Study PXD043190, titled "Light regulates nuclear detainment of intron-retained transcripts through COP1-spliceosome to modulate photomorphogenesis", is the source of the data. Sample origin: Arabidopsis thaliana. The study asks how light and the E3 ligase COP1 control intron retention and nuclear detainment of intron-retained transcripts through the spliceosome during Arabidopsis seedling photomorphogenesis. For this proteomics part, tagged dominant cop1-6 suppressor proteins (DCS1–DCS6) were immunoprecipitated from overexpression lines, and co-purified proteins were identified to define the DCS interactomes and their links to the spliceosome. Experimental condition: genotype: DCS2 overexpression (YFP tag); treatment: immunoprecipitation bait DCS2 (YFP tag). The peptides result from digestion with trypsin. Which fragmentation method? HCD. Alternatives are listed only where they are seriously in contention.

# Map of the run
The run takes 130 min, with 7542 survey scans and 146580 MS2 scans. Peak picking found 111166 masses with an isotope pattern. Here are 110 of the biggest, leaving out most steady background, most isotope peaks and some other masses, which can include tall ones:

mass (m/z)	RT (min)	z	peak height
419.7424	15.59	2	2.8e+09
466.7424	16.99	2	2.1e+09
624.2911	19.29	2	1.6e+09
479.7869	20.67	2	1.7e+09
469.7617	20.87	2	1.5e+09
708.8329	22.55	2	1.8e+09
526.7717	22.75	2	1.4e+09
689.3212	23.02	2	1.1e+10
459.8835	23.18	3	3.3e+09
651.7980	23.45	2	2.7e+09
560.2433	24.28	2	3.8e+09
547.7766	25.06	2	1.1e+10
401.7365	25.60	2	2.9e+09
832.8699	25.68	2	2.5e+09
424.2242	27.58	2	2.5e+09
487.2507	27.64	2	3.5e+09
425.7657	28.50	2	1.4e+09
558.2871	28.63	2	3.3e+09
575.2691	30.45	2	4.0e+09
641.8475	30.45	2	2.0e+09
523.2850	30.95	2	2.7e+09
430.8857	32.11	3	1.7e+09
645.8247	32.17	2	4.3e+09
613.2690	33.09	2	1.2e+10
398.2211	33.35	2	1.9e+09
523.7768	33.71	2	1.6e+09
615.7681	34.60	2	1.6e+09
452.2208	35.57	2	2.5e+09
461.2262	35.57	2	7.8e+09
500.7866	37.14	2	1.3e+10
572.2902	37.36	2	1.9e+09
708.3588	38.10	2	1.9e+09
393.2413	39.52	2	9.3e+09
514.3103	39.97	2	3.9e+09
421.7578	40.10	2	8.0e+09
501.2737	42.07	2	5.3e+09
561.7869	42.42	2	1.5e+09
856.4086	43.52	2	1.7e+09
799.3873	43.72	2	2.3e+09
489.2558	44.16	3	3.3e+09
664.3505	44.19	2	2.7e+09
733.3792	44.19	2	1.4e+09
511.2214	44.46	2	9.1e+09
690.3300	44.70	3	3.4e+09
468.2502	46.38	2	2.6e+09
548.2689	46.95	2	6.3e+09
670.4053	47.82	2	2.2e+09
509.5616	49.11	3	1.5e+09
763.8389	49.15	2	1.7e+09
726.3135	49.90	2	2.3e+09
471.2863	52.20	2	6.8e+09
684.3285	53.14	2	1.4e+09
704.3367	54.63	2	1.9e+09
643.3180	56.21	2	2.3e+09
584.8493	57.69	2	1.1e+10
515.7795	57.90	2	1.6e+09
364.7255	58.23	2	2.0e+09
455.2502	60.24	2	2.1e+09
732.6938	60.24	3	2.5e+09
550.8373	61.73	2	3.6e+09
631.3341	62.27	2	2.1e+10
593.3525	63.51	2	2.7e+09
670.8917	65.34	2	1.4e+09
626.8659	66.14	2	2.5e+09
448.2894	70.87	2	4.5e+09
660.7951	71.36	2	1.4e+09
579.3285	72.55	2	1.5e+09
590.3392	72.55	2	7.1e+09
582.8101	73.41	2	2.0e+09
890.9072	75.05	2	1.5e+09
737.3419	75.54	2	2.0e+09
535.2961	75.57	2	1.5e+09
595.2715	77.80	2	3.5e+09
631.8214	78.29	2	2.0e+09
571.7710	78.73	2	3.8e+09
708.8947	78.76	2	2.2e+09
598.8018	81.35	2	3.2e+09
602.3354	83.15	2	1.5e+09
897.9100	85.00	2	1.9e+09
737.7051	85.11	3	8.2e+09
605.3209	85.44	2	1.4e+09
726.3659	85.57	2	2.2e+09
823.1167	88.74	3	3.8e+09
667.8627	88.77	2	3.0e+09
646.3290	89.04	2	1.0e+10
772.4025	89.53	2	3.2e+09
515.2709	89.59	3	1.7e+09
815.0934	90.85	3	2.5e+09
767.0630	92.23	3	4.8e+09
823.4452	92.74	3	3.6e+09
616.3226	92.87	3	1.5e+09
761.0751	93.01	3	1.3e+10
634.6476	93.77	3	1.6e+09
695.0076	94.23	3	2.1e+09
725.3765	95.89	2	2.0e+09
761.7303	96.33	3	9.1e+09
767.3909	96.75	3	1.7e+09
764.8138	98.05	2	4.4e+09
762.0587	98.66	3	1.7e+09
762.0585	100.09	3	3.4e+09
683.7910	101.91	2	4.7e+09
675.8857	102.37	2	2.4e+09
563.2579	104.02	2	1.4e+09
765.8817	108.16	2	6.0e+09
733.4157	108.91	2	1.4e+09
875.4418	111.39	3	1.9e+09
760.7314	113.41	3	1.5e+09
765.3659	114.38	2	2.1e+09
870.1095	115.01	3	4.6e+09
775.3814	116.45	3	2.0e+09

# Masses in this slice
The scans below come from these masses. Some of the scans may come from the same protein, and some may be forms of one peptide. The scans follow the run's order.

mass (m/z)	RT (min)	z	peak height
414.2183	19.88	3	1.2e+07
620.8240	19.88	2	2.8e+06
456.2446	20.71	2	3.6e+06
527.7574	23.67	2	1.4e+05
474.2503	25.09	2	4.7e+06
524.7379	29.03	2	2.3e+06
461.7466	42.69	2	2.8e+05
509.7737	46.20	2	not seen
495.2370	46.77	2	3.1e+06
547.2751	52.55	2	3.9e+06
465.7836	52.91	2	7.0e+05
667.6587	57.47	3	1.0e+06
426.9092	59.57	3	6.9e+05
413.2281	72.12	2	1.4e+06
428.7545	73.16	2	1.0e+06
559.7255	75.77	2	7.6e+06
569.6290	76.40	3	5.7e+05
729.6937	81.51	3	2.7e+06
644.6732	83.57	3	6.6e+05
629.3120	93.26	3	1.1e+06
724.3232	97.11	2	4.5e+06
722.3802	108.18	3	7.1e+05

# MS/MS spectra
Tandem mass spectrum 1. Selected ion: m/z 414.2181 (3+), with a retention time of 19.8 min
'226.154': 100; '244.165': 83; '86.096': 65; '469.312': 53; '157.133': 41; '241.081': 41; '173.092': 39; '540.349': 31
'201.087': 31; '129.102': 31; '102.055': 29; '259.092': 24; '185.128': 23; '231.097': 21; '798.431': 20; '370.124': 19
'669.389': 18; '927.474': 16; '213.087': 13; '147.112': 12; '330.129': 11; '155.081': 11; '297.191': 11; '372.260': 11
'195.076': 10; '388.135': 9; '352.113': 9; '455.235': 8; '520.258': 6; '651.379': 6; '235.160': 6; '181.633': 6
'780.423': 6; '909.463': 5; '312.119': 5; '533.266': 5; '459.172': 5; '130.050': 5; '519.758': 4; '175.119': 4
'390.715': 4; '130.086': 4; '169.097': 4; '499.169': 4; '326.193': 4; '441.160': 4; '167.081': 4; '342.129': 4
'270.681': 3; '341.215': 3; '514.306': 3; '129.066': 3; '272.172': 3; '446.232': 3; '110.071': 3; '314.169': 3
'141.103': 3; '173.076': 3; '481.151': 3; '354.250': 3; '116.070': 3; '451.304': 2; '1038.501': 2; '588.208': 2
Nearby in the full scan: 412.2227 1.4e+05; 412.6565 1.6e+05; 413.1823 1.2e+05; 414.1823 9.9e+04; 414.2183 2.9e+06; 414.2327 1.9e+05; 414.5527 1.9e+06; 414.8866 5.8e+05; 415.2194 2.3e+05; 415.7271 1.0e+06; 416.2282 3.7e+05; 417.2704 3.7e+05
What it could be: {"LAEEEEAPKPK": 0.99}
From: Probable elongation factor 1-gamma 1 (At1g09640, O04487)
Fragment assignments:
- 147.112: y1
- 244.165: y2
- 372.260: y3
- 469.312: y4
- 235.160: y4^2+
- 540.349: y5
- 270.681: y5^2+
- 669.389: y6
- 798.431: y7
- 927.474: y8
- 185.128: b2
- 314.169: b3
- 129.102: y1-18
- 130.086: y1-17
- 226.154: y2-18
- 354.250: y3-18
- 451.304: y4-18
- 651.379: y6-18
- 326.193: y6-18^2+
- 780.423: y7-18
- 390.715: y7-18^2+
- 909.463: y8-18
- 455.235: y8-18^2+
- 1038.501: y9-18
- 519.758: y9-18^2+
- 157.133: a2
- 141.103: internal AP-28
- 169.097: internal AP
- 173.092: internal AE-28
- 201.087: internal AE
- 231.097: internal EE-28
- 241.081: internal EE-18
- 259.092: internal EE
- 297.191: internal APK
- 312.119: internal AEE-18
- 330.129: internal AEE
- 370.124: internal EEE-18
- 388.135: internal EEE
- 459.172: internal AEEE
- 86.096: imm(L/I)
- 102.055: imm(E)

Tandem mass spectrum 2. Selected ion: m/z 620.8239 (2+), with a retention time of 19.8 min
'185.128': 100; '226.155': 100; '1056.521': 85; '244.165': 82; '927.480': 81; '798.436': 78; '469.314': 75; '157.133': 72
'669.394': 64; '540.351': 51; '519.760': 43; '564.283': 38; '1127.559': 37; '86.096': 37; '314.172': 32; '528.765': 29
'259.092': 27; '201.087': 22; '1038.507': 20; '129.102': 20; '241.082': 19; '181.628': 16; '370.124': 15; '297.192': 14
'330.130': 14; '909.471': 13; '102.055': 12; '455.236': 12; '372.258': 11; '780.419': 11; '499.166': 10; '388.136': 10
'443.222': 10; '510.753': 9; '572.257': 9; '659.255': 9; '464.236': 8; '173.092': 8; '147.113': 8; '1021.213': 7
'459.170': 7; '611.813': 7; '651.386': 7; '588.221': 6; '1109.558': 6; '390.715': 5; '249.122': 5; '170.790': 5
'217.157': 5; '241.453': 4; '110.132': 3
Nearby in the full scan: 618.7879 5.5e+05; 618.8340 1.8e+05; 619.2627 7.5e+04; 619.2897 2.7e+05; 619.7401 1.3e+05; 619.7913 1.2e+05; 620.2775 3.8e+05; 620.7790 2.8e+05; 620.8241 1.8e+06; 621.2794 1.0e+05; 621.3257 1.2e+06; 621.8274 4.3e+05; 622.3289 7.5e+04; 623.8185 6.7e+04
Same neutral mass as scan 1, in a different charge state and at about the same time. Recurring here: that scan's y1, y2, y3, y4, y5, y6, y7 and y8.
What it could be: {"LAEEEEAPKPK": 0.99}
From: Probable elongation factor 1-gamma 1 (At1g09640, O04487)
Fragment assignments:
- 147.113: y1
- 244.165: y2
- 372.258: y3
- 469.314: y4
- 540.351: y5
- 669.394: y6
- 798.436: y7
- 927.480: y8
- 1056.521: y9
- 528.765: y9^2+
- 1127.559: y10
- 564.283: y10^2+
- 185.128: b2
- 314.172: b3
- 572.257: b5
- 129.102: y1-18
- 226.155: y2-18
- 651.386: y6-18
- 780.419: y7-18
- 390.715: y7-18^2+
- 909.471: y8-18
- 455.236: y8-18^2+
- 1038.507: y9-18
- 519.760: y9-18^2+
- 1109.558: y10-18
- 157.133: a2
- 173.092: internal AE-28
- 201.087: internal AE
- 241.082: internal EE-18
- 259.092: internal EE
- 297.192: internal APK
- 330.130: internal AEE
- 370.124: internal EEE-18
- 388.136: internal EEE
- 459.170: internal AEEE
- 86.096: imm(L/I)
- 102.055: imm(E)

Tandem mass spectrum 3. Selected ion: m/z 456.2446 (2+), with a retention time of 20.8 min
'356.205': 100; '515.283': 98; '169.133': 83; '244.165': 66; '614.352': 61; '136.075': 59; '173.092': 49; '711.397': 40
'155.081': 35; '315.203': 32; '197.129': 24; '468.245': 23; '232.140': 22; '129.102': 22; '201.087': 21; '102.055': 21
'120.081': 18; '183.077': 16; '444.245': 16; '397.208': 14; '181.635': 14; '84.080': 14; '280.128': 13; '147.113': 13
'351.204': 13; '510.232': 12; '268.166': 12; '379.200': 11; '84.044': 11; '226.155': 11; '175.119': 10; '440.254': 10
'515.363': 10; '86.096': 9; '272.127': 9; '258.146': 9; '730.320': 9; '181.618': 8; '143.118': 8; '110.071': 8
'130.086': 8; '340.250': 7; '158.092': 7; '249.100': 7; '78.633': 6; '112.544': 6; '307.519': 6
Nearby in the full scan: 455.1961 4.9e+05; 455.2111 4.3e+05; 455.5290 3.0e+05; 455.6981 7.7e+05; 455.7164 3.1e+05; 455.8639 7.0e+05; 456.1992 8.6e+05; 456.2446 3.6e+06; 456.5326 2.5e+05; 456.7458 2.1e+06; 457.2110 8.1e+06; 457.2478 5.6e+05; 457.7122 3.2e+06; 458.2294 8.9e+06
What it could be: {"EAPVAEAPK": 0.99}
From: Probable elongation factor 1-gamma 1 (At1g09640, O04487)
Fragment assignments:
- 147.113: y1
- 244.165: y2
- 315.203: y3
- 444.245: y4
- 515.283: y5
- 258.146: y5^2+
- 614.352: y6
- 711.397: y7
- 356.205: y7^2+
- 201.087: b2
- 397.208: b4
- 468.245: b5
- 129.102: y1-18
- 130.086: y1-17
- 226.155: y2-18
- 183.077: b2-18
- 280.128: b3-18
- 379.200: b4-18
- 102.055: a1
- 173.092: a2
- 440.254: a5
- 169.133: internal PV-28
- 197.129: internal PV
- 268.166: internal APV
- 272.127: internal AEA
- 84.044: imm(E-18)
- 84.080: imm(K-17)

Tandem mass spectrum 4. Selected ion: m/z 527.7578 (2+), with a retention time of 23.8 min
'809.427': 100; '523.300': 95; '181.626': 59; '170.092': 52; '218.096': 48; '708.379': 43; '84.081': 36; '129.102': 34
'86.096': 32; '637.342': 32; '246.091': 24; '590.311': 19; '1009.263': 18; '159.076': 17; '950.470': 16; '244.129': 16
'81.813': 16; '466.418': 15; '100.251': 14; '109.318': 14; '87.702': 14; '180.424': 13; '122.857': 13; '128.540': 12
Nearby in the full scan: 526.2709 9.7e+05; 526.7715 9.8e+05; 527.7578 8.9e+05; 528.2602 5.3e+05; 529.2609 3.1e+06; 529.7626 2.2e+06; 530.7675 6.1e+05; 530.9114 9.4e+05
What it could be: {"NMTANPPGPR": 0.90}
From: Aconitate hydratase 2, mitochondrial (ACO2, Q94A28)
Fragment assignments:
- 523.300: y5
- 637.342: y6
- 708.379: y7
- 809.427: y8
- 246.091: b2
- 218.096: a2

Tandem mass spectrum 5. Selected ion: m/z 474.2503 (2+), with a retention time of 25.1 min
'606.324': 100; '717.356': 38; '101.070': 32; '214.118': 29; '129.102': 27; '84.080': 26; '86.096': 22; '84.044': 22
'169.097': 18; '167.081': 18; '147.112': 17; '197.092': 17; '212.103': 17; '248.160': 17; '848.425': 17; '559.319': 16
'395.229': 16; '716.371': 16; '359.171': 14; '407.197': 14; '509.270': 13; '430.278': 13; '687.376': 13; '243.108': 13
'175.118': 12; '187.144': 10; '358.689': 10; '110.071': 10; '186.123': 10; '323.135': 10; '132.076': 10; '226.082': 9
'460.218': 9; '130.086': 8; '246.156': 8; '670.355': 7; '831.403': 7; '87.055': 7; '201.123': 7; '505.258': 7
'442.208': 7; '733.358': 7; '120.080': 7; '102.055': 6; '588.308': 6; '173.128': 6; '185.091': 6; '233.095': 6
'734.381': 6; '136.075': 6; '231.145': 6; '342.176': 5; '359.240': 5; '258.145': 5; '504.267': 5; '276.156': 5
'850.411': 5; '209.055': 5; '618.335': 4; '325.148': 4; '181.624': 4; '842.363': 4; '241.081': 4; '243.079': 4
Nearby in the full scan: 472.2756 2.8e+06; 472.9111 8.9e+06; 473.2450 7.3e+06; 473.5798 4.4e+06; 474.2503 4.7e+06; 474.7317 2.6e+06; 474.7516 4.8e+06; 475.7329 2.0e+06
What it could be: {"VNQPNFTK": 0.99}
From: Probable elongation factor 1-gamma 1 (At1g09640, O04487)
Fragment assignments:
- 147.112: y1
- 248.160: y2
- 395.229: y3
- 509.270: y4
- 606.324: y5
- 734.381: y6
- 848.425: y7
- 214.118: b2
- 342.176: b3
- 129.102: y1-18
- 130.086: y1-17
- 588.308: y5-18
- 716.371: y6-18
- 717.356: y6-17
- 358.689: y6-18^2+
- 831.403: y7-17
- 197.092: b2-17
- 325.148: b3-17
- 186.123: a2
- 212.103: internal PN
- 243.108: internal NQ
- 359.171: internal PNF
- 460.218: internal PNFT
- 84.044: imm(Q-17)
- 84.080: imm(K-17)
- 87.055: imm(N)
- 101.070: imm(Q)
- 120.080: imm(F)

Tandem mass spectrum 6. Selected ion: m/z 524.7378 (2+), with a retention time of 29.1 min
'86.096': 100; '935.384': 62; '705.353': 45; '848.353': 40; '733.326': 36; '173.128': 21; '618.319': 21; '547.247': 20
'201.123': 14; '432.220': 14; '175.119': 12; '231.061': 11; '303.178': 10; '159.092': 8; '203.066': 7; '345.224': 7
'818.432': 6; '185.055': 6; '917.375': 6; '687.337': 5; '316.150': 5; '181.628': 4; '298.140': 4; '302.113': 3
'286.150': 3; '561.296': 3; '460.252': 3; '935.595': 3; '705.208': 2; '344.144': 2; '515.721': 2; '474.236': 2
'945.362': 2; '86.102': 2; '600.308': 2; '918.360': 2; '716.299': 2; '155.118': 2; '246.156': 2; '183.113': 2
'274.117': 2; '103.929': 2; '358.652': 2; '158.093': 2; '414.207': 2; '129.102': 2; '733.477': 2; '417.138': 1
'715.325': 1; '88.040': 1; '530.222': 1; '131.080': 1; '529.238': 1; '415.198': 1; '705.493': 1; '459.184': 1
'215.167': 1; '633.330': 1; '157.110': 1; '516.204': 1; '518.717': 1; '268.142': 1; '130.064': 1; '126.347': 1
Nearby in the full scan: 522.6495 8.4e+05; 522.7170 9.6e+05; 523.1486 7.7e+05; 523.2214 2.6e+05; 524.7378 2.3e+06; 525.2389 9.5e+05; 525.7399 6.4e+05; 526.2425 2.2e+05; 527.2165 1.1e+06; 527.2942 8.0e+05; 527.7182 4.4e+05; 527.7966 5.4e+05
What it could be: {"ISDWDEQR": 0.99}
From: Xyloglucan 6-xylosyltransferase 1 (XXT1, Q9LZJ3) (or a close relative)
Fragment assignments:
- 175.119: y1
- 303.178: y2
- 432.220: y3
- 547.247: y4
- 733.326: y5
- 848.353: y6
- 935.384: y7
- 201.123: b2
- 316.150: b3
- 157.110: y1-18
- 158.093: y1-17
- 286.150: y2-17
- 414.207: y3-18
- 415.198: y3-17
- 529.238: y4-18
- 530.222: y4-17
- 716.299: y5-17
- 358.652: y5-17^2+
- 917.375: y7-18
- 918.360: y7-17
- 183.113: b2-18
- 298.140: b3-18
- 173.128: a2
- 185.055: internal SD-18
- 203.066: internal SD
- 274.117: internal DW-28
- 302.113: internal DW
- 417.138: internal DWD
- 86.096: imm(L/I)
- 88.040: imm(D)
- 159.092: imm(W)
Likely co-fragmented peptide: DDLSGTDVAR (2+, m/z 524.75): b2 231.061, y2 246.156, b3 344.144, y3 345.224, y4 460.252, y5 561.296, y6 618.319, y7 705.353, y8 818.432

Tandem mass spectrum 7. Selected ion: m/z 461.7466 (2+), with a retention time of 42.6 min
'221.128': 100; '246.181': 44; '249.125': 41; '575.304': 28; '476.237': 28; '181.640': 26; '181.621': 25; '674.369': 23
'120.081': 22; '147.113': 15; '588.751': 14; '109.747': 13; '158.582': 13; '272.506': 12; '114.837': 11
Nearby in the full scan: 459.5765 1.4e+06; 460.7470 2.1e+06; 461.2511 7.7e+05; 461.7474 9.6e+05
What it could be: {"TFVVDDVK": 0.99}
From: Protein COFACTOR ASSEMBLY OF COMPLEX C SUBUNIT B CCB1, chloroplastic (CCB1, Q9LSE4) (or a close relative)
Fragment assignments:
- 147.113: y1
- 246.181: y2
- 476.237: y4
- 575.304: y5
- 674.369: y6
- 249.125: b2
- 221.128: a2
- 120.081: imm(F)

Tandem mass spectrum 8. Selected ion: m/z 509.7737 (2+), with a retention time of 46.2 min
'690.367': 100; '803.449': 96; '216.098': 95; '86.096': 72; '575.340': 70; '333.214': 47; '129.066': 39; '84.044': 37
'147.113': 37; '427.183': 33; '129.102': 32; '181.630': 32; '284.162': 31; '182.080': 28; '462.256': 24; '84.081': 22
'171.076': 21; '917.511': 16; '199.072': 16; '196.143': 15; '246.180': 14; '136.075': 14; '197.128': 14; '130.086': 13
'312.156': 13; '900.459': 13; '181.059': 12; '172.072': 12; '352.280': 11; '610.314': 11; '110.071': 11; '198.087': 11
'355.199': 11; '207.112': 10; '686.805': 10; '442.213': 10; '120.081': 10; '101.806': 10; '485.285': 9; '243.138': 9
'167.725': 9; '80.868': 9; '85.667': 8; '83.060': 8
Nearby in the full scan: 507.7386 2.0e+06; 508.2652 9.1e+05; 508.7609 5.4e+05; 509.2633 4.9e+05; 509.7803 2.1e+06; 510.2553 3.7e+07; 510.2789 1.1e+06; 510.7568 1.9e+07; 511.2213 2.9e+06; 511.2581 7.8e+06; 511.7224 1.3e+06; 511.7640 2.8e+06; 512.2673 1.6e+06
What it could be: {"TNLDLESVK": 0.99}
From: 26S proteasome regulatory subunit 6A homolog B (RPT5B, O04019)
Fragment assignments:
- 147.113: y1
- 246.180: y2
- 333.214: y3
- 462.256: y4
- 575.340: y5
- 690.367: y6
- 803.449: y7
- 216.098: b2
- 129.102: y1-18
- 130.086: y1-17
- 198.087: b2-18
- 199.072: b2-17
- 312.156: b3-17
- 427.183: b4-17
- 84.044: imm(E-18)
- 84.081: imm(K-17)
- 86.096: imm(L/I)

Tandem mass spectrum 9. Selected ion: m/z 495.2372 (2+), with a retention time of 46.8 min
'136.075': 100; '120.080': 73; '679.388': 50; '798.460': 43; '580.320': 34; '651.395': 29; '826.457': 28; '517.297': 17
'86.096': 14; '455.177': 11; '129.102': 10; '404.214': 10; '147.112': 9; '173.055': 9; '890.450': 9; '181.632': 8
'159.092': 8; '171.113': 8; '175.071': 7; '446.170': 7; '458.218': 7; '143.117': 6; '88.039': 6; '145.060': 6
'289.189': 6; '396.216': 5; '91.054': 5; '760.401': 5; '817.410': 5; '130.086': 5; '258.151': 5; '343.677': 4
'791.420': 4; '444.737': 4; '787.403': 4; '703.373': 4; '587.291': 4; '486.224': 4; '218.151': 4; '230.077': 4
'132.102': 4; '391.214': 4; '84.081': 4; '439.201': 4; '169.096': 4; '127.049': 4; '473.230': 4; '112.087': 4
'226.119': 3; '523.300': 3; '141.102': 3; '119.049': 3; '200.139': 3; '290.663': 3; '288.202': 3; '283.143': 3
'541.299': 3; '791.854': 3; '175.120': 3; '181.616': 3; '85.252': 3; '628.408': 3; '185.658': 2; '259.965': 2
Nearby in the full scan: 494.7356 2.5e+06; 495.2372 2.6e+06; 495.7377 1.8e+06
What it could be: {"DGGGWIDAAK": 0.99}
From: Vacuolar protein sorting-associated protein 55 homolog (C24_LOCUS12305, A0A5S9XBE0)
Fragment assignments:
- 147.112: y1
- 218.151: y2
- 289.189: y3
- 404.214: y4
- 517.297: y5
- 703.373: y6
- 760.401: y7
- 817.410: y8
- 173.055: b2
- 230.077: b3
- 129.102: y1-18
- 130.086: y1-17
- 200.139: y2-18
- 343.677: y6-17^2+
- 88.039: a1
- 145.060: a2
- 84.081: imm(K-17)
- 86.096: imm(L/I)
- 159.092: imm(W)

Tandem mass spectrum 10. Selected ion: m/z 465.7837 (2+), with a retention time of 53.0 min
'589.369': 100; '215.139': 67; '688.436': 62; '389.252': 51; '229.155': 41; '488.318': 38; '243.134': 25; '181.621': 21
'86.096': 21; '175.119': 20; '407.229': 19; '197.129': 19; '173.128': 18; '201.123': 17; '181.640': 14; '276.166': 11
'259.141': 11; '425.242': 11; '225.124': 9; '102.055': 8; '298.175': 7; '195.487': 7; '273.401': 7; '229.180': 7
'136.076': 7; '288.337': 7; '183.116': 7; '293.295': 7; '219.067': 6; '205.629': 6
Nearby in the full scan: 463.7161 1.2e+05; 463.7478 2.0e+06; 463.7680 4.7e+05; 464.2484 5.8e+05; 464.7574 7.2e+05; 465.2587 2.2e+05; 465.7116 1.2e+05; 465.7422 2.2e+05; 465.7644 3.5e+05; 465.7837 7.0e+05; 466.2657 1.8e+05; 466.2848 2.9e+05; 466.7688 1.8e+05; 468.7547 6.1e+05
What it could be: {"ELVTVITR": 0.98}
From: Farnesylcysteine lyase (FCLY, P57681)
Fragment assignments:
- 175.119: y1
- 276.166: y2
- 389.252: y3
- 488.318: y4
- 589.369: y5
- 688.436: y6
- 243.134: b2
- 259.141: y2-17
- 225.124: b2-18
- 425.242: b4-18
- 102.055: a1
- 215.139: a2
- 173.128: internal VT-28
- 201.123: internal VT
- 86.096: imm(L/I)

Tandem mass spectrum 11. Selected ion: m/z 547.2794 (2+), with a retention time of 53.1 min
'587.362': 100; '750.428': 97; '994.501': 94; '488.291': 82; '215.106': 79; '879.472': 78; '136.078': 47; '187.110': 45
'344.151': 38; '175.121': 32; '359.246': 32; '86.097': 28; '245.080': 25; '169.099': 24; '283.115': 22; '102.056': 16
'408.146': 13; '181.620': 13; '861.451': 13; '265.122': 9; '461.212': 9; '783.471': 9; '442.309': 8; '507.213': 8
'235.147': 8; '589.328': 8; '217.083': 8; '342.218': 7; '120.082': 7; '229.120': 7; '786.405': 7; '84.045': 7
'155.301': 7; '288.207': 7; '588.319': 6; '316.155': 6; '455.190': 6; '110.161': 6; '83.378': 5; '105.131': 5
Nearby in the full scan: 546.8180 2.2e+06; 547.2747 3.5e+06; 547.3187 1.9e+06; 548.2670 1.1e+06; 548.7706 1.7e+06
What it could be: {"VDEYVEALR": 0.99}
From: Adenylyltransferase and sulfurtransferase MOCS3 (MOCS3, Q9ZNW0)
Fragment assignments:
- 175.121: y1
- 288.207: y2
- 359.246: y3
- 488.291: y4
- 587.362: y5
- 750.428: y6
- 879.472: y7
- 994.501: y8
- 215.106: b2
- 344.151: b3
- 507.213: b4
- 342.218: y3-17
- 861.451: y7-18
- 187.110: a2
- 316.155: a3
- 217.083: internal DE-28
- 229.120: internal VE
- 245.080: internal DE
- 408.146: internal DEY
- 84.045: imm(E-18)
- 86.097: imm(L/I)
- 102.056: imm(E)
- 136.078: imm(Y)

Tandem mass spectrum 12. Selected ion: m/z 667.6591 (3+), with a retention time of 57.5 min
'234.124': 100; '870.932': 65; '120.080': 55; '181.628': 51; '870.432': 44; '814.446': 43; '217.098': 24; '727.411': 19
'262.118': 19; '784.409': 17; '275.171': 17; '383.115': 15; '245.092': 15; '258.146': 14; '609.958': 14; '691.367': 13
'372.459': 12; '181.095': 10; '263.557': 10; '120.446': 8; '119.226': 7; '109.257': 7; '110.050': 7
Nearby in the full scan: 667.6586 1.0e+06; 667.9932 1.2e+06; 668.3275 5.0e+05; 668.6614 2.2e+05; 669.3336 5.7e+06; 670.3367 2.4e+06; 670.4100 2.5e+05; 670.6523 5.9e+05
What it could be: {"NFGDSVTTDHISPAGNIQK": 0.90}
From: Aconitate hydratase 2, mitochondrial (ACO2, Q94A28)
Fragment assignments:
- 275.171: y2
- 727.411: y7
- 814.446: y8
- 691.367: y13^2+
- 784.409: y15^2+
- 870.432: y17^2+
- 262.118: b2
- 258.146: y2-17
- 245.092: b2-17
- 234.124: a2
- 120.080: imm(F)
- 870.932: y17^2+ isotope

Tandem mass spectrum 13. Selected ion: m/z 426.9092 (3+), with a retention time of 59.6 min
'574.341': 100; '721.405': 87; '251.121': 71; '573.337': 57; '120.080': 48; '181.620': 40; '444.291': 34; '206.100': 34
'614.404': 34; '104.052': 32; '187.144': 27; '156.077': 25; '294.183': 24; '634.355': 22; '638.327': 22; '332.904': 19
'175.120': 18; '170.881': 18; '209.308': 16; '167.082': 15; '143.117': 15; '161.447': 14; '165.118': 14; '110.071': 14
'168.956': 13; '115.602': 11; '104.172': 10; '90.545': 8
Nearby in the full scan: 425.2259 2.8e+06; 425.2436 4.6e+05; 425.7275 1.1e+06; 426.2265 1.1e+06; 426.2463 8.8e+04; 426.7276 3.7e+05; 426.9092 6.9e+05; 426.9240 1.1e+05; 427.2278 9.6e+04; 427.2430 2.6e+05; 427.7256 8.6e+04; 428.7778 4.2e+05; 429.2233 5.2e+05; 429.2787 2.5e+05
What it could be: no reliable match

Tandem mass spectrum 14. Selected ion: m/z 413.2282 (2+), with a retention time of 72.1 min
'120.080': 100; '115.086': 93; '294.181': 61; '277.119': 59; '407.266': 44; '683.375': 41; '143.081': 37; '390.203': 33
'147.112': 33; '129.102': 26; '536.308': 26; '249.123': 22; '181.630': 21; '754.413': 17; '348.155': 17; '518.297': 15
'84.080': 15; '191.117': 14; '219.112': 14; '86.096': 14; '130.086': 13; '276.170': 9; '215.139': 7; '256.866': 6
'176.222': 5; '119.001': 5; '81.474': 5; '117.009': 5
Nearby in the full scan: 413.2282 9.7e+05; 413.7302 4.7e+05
What it could be: {"AAFELFK": 0.99}
From: Serine carboxypeptidase-like 25 (SCPL25, Q8L9Y0)
Fragment assignments:
- 147.112: y1
- 294.181: y2
- 407.266: y3
- 536.308: y4
- 683.375: y5
- 754.413: y6
- 143.081: b2
- 129.102: y1-18
- 130.086: y1-17
- 276.170: y2-18
- 518.297: y4-18
- 115.086: a2
- 191.117: internal AF-28
- 219.112: internal AF
- 249.123: internal FE-28
- 277.119: internal FE
- 348.155: internal AFE
- 390.203: internal FEL
- 84.080: imm(K-17)
- 86.096: imm(L/I)
- 120.080: imm(F)

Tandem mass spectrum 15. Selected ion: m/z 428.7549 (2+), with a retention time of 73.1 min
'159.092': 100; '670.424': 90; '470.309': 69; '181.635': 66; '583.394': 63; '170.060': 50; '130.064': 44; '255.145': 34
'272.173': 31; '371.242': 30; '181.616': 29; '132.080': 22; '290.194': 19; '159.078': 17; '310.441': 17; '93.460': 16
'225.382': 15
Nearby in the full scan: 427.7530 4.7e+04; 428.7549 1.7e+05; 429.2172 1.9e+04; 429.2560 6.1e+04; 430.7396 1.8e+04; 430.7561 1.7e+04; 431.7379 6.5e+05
What it could be: {"WSLVVPR": 0.99}
From: Vacuolar sorting protein 3 (VPS3, F4I312)
Fragment assignments:
- 272.173: y2
- 371.242: y3
- 470.309: y4
- 583.394: y5
- 670.424: y6
- 255.145: y2-17
- 159.092: imm(W)

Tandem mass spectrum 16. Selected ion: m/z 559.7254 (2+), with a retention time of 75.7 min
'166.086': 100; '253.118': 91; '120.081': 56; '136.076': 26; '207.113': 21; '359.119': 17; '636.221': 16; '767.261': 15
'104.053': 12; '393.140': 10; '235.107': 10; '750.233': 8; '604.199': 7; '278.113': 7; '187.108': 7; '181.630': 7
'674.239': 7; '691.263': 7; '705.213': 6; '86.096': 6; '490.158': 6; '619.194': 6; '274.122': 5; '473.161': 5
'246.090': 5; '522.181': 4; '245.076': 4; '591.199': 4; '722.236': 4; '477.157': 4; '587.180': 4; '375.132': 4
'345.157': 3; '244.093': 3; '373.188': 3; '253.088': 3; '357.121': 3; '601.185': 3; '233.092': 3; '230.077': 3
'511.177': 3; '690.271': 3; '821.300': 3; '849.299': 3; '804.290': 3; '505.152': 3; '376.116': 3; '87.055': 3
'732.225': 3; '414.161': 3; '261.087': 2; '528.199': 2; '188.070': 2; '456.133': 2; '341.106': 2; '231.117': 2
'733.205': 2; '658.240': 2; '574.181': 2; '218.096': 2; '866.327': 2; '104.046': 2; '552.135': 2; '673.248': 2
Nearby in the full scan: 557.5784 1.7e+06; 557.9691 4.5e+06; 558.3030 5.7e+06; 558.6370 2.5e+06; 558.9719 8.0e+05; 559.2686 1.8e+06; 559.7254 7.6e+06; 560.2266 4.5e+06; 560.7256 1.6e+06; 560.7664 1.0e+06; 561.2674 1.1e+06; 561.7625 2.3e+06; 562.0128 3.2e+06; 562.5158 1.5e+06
What it could be: {"YNDENMVSF": 0.99}
From: Probable elongation factor 1-gamma 1 (At1g09640, O04487) (or a close relative)
Fragment assignments:
- 166.086: y1
- 253.118: y2
- 278.113: b2
- 393.140: b3
- 522.181: b4
- 636.221: b5
- 767.261: b6
- 866.327: b7
- 235.107: y2-18
- 261.087: b2-17
- 375.132: b3-18
- 376.116: b3-17
- 505.152: b4-17
- 619.194: b5-17
- 750.233: b6-17
- 849.299: b7-17
- 187.108: internal VS
- 218.096: internal NM-28
- 230.077: internal ND
- 231.117: internal MV
- 244.093: internal EN
- 245.076: internal DE
- 246.090: internal NM
- 341.106: internal NDE-18
- 345.157: internal NMV
- 359.119: internal NDE
- 473.161: internal NDEN
- 490.158: internal DENM
- 87.055: imm(N)
- 104.053: imm(M)
- 120.081: imm(F)
- 136.076: imm(Y)

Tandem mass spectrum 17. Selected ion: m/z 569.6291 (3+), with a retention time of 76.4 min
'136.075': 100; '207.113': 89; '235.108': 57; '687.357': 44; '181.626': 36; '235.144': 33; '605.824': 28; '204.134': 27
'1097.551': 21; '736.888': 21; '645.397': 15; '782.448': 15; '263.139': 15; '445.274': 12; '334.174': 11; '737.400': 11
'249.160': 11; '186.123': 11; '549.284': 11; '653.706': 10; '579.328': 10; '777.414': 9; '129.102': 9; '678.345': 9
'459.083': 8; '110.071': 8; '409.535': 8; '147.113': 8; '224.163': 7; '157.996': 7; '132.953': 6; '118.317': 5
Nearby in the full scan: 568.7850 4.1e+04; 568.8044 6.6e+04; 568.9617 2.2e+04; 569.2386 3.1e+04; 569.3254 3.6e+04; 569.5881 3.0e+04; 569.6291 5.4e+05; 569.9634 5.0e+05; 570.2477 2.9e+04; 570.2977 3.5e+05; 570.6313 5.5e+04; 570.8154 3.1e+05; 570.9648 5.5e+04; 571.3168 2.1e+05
What it could be: {"AYVYLDEAHSIGAIGK": 0.99}
From: Long chain base biosynthesis protein 2a (LCB2a, Q9LSZ9) (or a close relative)
Fragment assignments:
- 147.113: y1
- 204.134: y2
- 445.274: y5
- 645.397: y7
- 782.448: y8
- 1097.551: y11
- 549.284: y11^2+
- 605.824: y12^2+
- 687.357: y13^2+
- 736.888: y14^2+
- 235.108: b2
- 334.174: b3
- 129.102: y1-18
- 186.123: y2-18
- 678.345: y13-18^2+
- 207.113: a2
- 235.144: internal YV-28
- 263.139: internal YV
- 110.071: imm(H)
- 136.075: imm(Y)

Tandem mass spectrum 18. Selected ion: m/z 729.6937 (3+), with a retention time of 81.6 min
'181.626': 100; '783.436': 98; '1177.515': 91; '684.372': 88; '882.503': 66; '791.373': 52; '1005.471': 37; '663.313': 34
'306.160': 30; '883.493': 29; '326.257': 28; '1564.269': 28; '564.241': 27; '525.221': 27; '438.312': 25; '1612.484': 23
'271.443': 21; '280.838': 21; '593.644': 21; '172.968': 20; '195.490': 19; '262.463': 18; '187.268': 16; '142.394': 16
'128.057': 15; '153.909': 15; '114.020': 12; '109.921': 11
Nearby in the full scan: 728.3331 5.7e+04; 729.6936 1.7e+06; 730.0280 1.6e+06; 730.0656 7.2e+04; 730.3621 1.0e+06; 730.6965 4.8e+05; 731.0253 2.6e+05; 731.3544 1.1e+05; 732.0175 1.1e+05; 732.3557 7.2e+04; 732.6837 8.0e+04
What it could be: {"GRLDEIVVQGDDVQVEEMR": 0.99}
From: Protein COFACTOR ASSEMBLY OF COMPLEX C SUBUNIT B CCB1, chloroplastic (CCB1, Q9LSE4)
Fragment assignments:
- 306.160: y2
- 564.241: y4
- 663.313: y5
- 791.373: y6
- 1005.471: y8
- 1177.515: y10
- 684.372: b6
- 783.436: b7
- 882.503: b8

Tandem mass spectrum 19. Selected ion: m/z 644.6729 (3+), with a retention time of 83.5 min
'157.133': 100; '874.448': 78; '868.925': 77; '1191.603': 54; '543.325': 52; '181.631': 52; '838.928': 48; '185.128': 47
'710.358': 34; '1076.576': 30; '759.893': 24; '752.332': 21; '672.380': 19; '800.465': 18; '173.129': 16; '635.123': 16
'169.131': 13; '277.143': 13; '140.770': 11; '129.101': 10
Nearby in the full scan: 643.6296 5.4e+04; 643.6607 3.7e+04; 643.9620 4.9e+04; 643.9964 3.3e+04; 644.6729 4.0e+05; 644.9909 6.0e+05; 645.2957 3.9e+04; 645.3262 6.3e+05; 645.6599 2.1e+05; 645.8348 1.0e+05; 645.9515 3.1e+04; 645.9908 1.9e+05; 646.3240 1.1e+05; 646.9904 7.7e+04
What it could be: {"ALAGTVDIDFEKEPIGTR": 0.99}
From: Aconitate hydratase 2, mitochondrial (ACO2, Q94A28)
Fragment assignments:
- 543.325: y5
- 800.465: y7
- 1076.576: y9
- 1191.603: y10
- 710.358: y12^2+
- 759.893: y13^2+
- 838.928: y15^2+
- 874.448: y16^2+
- 185.128: b2
- 157.133: a2

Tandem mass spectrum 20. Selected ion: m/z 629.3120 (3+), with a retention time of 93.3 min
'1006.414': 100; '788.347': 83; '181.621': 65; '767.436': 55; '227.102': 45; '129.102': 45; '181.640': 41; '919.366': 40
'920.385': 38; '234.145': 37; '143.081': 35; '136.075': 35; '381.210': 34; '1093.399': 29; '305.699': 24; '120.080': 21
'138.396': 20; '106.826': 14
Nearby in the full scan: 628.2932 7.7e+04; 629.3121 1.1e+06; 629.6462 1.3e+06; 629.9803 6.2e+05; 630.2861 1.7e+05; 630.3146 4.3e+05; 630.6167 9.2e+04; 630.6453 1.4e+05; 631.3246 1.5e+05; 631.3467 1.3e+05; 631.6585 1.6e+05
What it could be: {"LKEGIPELSMEDYFSK": 0.90}
From: hypothetical protein (AT9943_LOCUS5896, A0A7G2EA08)
Fragment assignments:
- 234.145: y2
- 381.210: y3
- 788.347: y6
- 1006.414: y8
- 767.436: b7
- 129.102: y1-18
- 227.102: internal PE
- 120.080: imm(F)
- 136.075: imm(Y)

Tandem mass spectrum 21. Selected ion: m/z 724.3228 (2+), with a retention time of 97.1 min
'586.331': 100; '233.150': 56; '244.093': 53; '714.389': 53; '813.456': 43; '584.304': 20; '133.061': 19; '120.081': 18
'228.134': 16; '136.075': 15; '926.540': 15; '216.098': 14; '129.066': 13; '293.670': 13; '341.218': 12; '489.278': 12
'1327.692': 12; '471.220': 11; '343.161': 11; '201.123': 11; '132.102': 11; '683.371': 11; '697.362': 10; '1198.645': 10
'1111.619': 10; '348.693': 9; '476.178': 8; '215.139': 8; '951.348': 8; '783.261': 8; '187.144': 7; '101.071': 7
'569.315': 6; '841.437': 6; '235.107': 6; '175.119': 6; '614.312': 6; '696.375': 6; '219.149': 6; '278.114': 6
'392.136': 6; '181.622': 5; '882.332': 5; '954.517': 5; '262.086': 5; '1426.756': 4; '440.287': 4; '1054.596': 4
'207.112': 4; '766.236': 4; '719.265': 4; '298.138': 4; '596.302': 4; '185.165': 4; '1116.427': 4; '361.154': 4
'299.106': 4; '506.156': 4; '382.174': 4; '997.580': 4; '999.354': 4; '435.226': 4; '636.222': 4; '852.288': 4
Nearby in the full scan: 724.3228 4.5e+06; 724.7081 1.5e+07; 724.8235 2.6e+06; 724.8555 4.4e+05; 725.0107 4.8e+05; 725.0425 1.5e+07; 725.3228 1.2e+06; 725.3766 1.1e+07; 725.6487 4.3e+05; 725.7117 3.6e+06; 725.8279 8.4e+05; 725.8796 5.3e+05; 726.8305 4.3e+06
What it could be: {"YNDENM[Oxidation]VSFVTL": 0.99}
From: Probable elongation factor 1-gamma 1 (At1g09640, O04487) (or a close relative)
Fragment assignments:
- 132.102: y1
- 233.150: y2
- 278.114: b2
- 636.222: b5
- 783.261: b6
- 882.332: b7
- 1116.427: b9
- 215.139: y2-18
- 719.265: b6-64
- 766.236: b6-17
- 951.348: b8-18
- 120.081: imm(F)
- 136.075: imm(Y)

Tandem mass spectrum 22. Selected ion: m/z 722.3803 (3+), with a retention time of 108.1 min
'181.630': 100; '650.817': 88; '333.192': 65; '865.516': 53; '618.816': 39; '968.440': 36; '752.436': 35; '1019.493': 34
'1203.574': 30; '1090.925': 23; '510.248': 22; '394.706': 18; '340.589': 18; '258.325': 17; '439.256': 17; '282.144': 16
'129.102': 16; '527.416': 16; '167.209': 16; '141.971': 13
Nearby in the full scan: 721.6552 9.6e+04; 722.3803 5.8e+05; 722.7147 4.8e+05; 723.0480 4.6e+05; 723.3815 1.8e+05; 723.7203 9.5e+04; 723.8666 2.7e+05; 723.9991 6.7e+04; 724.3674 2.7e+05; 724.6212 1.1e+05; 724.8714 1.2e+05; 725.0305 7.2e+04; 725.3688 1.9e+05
What it could be: {"AKNPLDLLPPSPM[Oxidation]VLDDWK": 0.90}
From: Probable elongation factor 1-gamma 1 (At1g09640, O04487) (or a close relative)
Fragment assignments:
- 333.192: y2
- 1019.493: y8
- 510.248: y8^2+
- 1203.574: y10
- 650.817: y11^2+
- 752.436: b7
- 865.516: b8
- 129.102: y1-18
- 618.816: y11-64^2+
- 282.144: internal PPS
- 439.256: internal PLDL

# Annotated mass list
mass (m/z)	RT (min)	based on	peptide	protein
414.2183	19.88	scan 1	LAEEEEAPKPK	At1g09640
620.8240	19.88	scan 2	LAEEEEAPKPK	At1g09640
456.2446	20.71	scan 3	EAPVAEAPK	At1g09640
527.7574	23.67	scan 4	NMTANPPGPR	ACO2
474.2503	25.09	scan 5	VNQPNFTK	At1g09640
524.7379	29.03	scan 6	ISDWDEQR	XXT1 (or a close relative)
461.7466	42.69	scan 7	TFVVDDVK	CCB1 (or a close relative)
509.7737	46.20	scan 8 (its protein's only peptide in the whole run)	TNLDLESVK	RPT5B (rests on one peptide)
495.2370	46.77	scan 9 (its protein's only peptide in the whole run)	DGGGWIDAAK	Vacuolar protein sorting-associated protein 55 homolog (A0A5S9XBE0) (rests on one peptide)
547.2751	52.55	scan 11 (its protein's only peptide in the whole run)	VDEYVEALR	MOCS3 (rests on one peptide)
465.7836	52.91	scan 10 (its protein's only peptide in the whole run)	ELVTVITR	FCLY (rests on one peptide)
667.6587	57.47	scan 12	NFGDSVTTDHISPAGNIQK	ACO2
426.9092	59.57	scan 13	unassigned	-
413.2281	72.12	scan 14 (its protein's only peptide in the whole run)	AAFELFK	SCPL25 (rests on one peptide)
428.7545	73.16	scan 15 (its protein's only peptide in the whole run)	WSLVVPR	VPS3 (rests on one peptide)
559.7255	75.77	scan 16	YNDENMVSF	At1g09640 (or a close relative)
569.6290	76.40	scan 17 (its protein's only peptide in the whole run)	AYVYLDEAHSIGAIGK	LCB2a (or a close relative) (rests on one peptide)
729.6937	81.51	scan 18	GRLDEIVVQGDDVQVEEMR	CCB1
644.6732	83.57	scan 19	ALAGTVDIDFEKEPIGTR	ACO2
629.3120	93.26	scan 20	LKEGIPELSMEDYFSK	hypothetical protein (A0A7G2EA08)
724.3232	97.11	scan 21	YNDENM[Oxidation]VSFVTL	At1g09640 (or a close relative)
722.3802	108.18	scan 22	AKNPLDLLPPSPM[Oxidation]VLDDWK	At1g09640 (or a close relative)

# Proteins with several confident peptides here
- Scans 1, 2, 3, 5, 16, 21 and 22: 6 peptides of Probable elongation factor 1-gamma 1 (At1g09640, O04487). These scans cover residues 194-201, 234-272 and 308-319 of its 414 residues. 3 of the peptides could also come from a close relative.
- Scans 4, 12 and 19: 3 peptides of Aconitate hydratase 2, mitochondrial (ACO2, Q94A28). These scans cover residues 662-679, 752-761 and 771-789 of its 995 residues.
- Scans 7 and 18: 2 peptides of Protein COFACTOR ASSEMBLY OF COMPLEX C SUBUNIT B CCB1, chloroplastic (CCB1, Q9LSE4). These scans cover residues 117-124 and 228-246 of its 267 residues. 1 of the peptides could also come from a close relative.